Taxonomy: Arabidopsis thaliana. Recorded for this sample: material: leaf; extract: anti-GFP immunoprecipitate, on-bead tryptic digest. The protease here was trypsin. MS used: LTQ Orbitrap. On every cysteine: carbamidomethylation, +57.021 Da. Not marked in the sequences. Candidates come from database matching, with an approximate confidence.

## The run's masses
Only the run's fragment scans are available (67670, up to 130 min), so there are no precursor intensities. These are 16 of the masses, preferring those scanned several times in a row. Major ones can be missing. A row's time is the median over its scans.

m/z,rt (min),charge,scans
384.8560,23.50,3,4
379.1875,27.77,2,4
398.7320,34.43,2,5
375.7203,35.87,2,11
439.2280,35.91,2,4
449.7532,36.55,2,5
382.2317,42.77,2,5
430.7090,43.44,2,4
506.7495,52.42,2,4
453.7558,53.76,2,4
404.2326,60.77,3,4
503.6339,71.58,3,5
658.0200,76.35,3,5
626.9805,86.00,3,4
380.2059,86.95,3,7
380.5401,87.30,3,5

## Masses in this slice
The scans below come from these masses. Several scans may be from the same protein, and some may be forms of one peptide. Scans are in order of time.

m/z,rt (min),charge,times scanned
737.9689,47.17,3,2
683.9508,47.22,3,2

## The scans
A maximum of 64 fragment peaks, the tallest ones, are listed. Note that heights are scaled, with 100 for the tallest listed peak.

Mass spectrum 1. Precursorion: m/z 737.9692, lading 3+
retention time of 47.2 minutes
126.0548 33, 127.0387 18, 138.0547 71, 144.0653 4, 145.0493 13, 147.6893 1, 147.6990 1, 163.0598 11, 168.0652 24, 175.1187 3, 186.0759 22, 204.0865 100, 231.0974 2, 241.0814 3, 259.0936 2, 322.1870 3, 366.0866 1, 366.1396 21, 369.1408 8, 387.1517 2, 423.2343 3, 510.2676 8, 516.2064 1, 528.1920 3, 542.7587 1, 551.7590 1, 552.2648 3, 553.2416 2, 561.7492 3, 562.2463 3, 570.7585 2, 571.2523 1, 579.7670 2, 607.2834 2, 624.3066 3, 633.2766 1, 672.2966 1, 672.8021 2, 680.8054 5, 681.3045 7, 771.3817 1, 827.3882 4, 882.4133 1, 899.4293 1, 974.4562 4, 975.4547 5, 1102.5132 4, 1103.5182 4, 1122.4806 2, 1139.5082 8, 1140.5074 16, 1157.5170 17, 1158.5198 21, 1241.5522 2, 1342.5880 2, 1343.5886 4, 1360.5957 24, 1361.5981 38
Candidates: {"EEQFN[+1054.3700]STFR": "fairly confident, 90%"}
Identified fragments:
126.0548 33 <unknown>, 127.0387 18 <unknown>, 138.0547 71 <oxonium HexNAc fragment>, 144.0653 4 <oxonium HexNAc fragment>, 145.0493 13 <unknown>, 147.6893 1 <unknown>, 147.6990 1 <unknown>, 163.0598 11 <unknown>, 168.0652 24 <oxonium HexNAc-2H2O>, 175.1187 3 <y1>, 186.0759 22 <oxonium HexNAc-H2O>, 204.0865 100 <oxonium HexNAc>, 231.0974 2 <a2>, 241.0814 3 <b2-H2O>, 259.0936 2 <b2>, 322.1870 3 <y2>, 366.0866 1 <unknown>, 366.1396 21 <oxonium HexHexNAc>, 369.1408 8 <b3-H2O>, 387.1517 2 <b3>, 423.2343 3 <y3>, 510.2676 8 <y4>, 516.2064 1 <b4-H2O>, 528.1920 3 <oxonium Hex2HexNAc>, 542.7587 1 <unknown>, 551.7590 1 <unknown>, 552.2648 3 <unknown>, 553.2416 2 <unknown>, 561.7492 3 <unknown>, 562.2463 3 <unknown>, 570.7585 2 <unknown>, 571.2523 1 <unknown>, 579.7670 2 <unknown>, 607.2834 2 <y5-NH3>, 624.3066 3 <y5>, 633.2766 1 <unknown>, 672.2966 1 <unknown>, 672.8021 2 <unknown>, 680.8054 5 <Y1 2+>, 681.3045 7 <Y1 2+ isotope>, 771.3817 1 <y6>, 827.3882 4 <unknown>, 882.4133 1 <y7-NH3>, 899.4293 1 <y7>, 974.4562 4 <unknown>, 975.4547 5 <unknown>, 1102.5132 4 <unknown>, 1103.5182 4 <unknown>, 1122.4806 2 <unknown>, 1139.5082 8 <unknown>, 1140.5074 16 <unknown>, 1157.5170 17 <Y0>, 1158.5198 21 <Y0 isotope>, 1241.5522 2 <unknown>, 1342.5880 2 <unknown>, 1343.5886 4 <unknown>, 1360.5957 24 <Y1>, 1361.5981 38 <Y1 isotope>

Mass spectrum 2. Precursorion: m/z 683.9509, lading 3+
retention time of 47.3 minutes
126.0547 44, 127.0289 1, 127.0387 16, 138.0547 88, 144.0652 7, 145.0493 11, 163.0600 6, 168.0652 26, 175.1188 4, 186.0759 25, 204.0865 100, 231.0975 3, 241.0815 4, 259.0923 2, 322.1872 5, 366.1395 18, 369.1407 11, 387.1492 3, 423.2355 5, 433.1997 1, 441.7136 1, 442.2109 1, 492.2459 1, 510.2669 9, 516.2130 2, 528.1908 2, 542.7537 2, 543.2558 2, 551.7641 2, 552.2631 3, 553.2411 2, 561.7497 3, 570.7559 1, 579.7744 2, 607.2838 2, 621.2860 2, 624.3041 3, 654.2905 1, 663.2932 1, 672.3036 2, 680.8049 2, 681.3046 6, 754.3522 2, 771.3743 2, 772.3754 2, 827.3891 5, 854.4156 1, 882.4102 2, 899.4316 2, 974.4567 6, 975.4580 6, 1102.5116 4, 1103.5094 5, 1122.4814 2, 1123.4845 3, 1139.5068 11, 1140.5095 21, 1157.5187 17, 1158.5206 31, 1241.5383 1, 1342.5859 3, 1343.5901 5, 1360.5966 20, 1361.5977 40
Candidates: {"EEQFN[+892.3172]STFR": "fairly confident, 90%"}
Identified fragments:
126.0547 44 <unknown>, 127.0289 1 <unknown>, 127.0387 16 <unknown>, 138.0547 88 <oxonium HexNAc fragment>, 144.0652 7 <oxonium HexNAc fragment>, 145.0493 11 <unknown>, 163.0600 6 <unknown>, 168.0652 26 <oxonium HexNAc-2H2O>, 175.1188 4 <y1>, 186.0759 25 <oxonium HexNAc-H2O>, 204.0865 100 <oxonium HexNAc>, 231.0975 3 <a2>, 241.0815 4 <b2-H2O>, 259.0923 2 <b2>, 322.1872 5 <y2>, 366.1395 18 <oxonium HexHexNAc>, 369.1407 11 <b3-H2O>, 387.1492 3 <b3>, 423.2355 5 <y3>, 433.1997 1 <unknown>, 441.7136 1 <y7-NH3 2+>, 442.2109 1 <unknown>, 492.2459 1 <unknown>, 510.2669 9 <y4>, 516.2130 2 <b4-H2O>, 528.1908 2 <oxonium Hex2HexNAc>, 542.7537 2 <unknown>, 543.2558 2 <unknown>, 551.7641 2 <unknown>, 552.2631 3 <unknown>, 553.2411 2 <unknown>, 561.7497 3 <unknown>, 570.7559 1 <unknown>, 579.7744 2 <unknown>, 607.2838 2 <y5-NH3>, 621.2860 2 <unknown>, 624.3041 3 <y5>, 654.2905 1 <unknown>, 663.2932 1 <unknown>, 672.3036 2 <unknown>, 680.8049 2 <Y1 2+>, 681.3046 6 <unknown>, 754.3522 2 <y6-NH3>, 771.3743 2 <y6>, 772.3754 2 <unknown>, 827.3891 5 <unknown>, 854.4156 1 <unknown>, 882.4102 2 <y7-NH3>, 899.4316 2 <y7>, 974.4567 6 <unknown>, 975.4580 6 <unknown>, 1102.5116 4 <unknown>, 1103.5094 5 <unknown>, 1122.4814 2 <unknown>, 1123.4845 3 <unknown>, 1139.5068 11 <unknown>, 1140.5095 21 <unknown>, 1157.5187 17 <Y0>, 1158.5206 31 <unknown>, 1241.5383 1 <unknown>, 1342.5859 3 <unknown>, 1343.5901 5 <unknown>, 1360.5966 20 <Y1>, 1361.5977 40 <unknown>

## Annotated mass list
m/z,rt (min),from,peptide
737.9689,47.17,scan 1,EEQFN[+1054.3700]STFR
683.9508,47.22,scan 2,EEQFN[+892.3172]STFR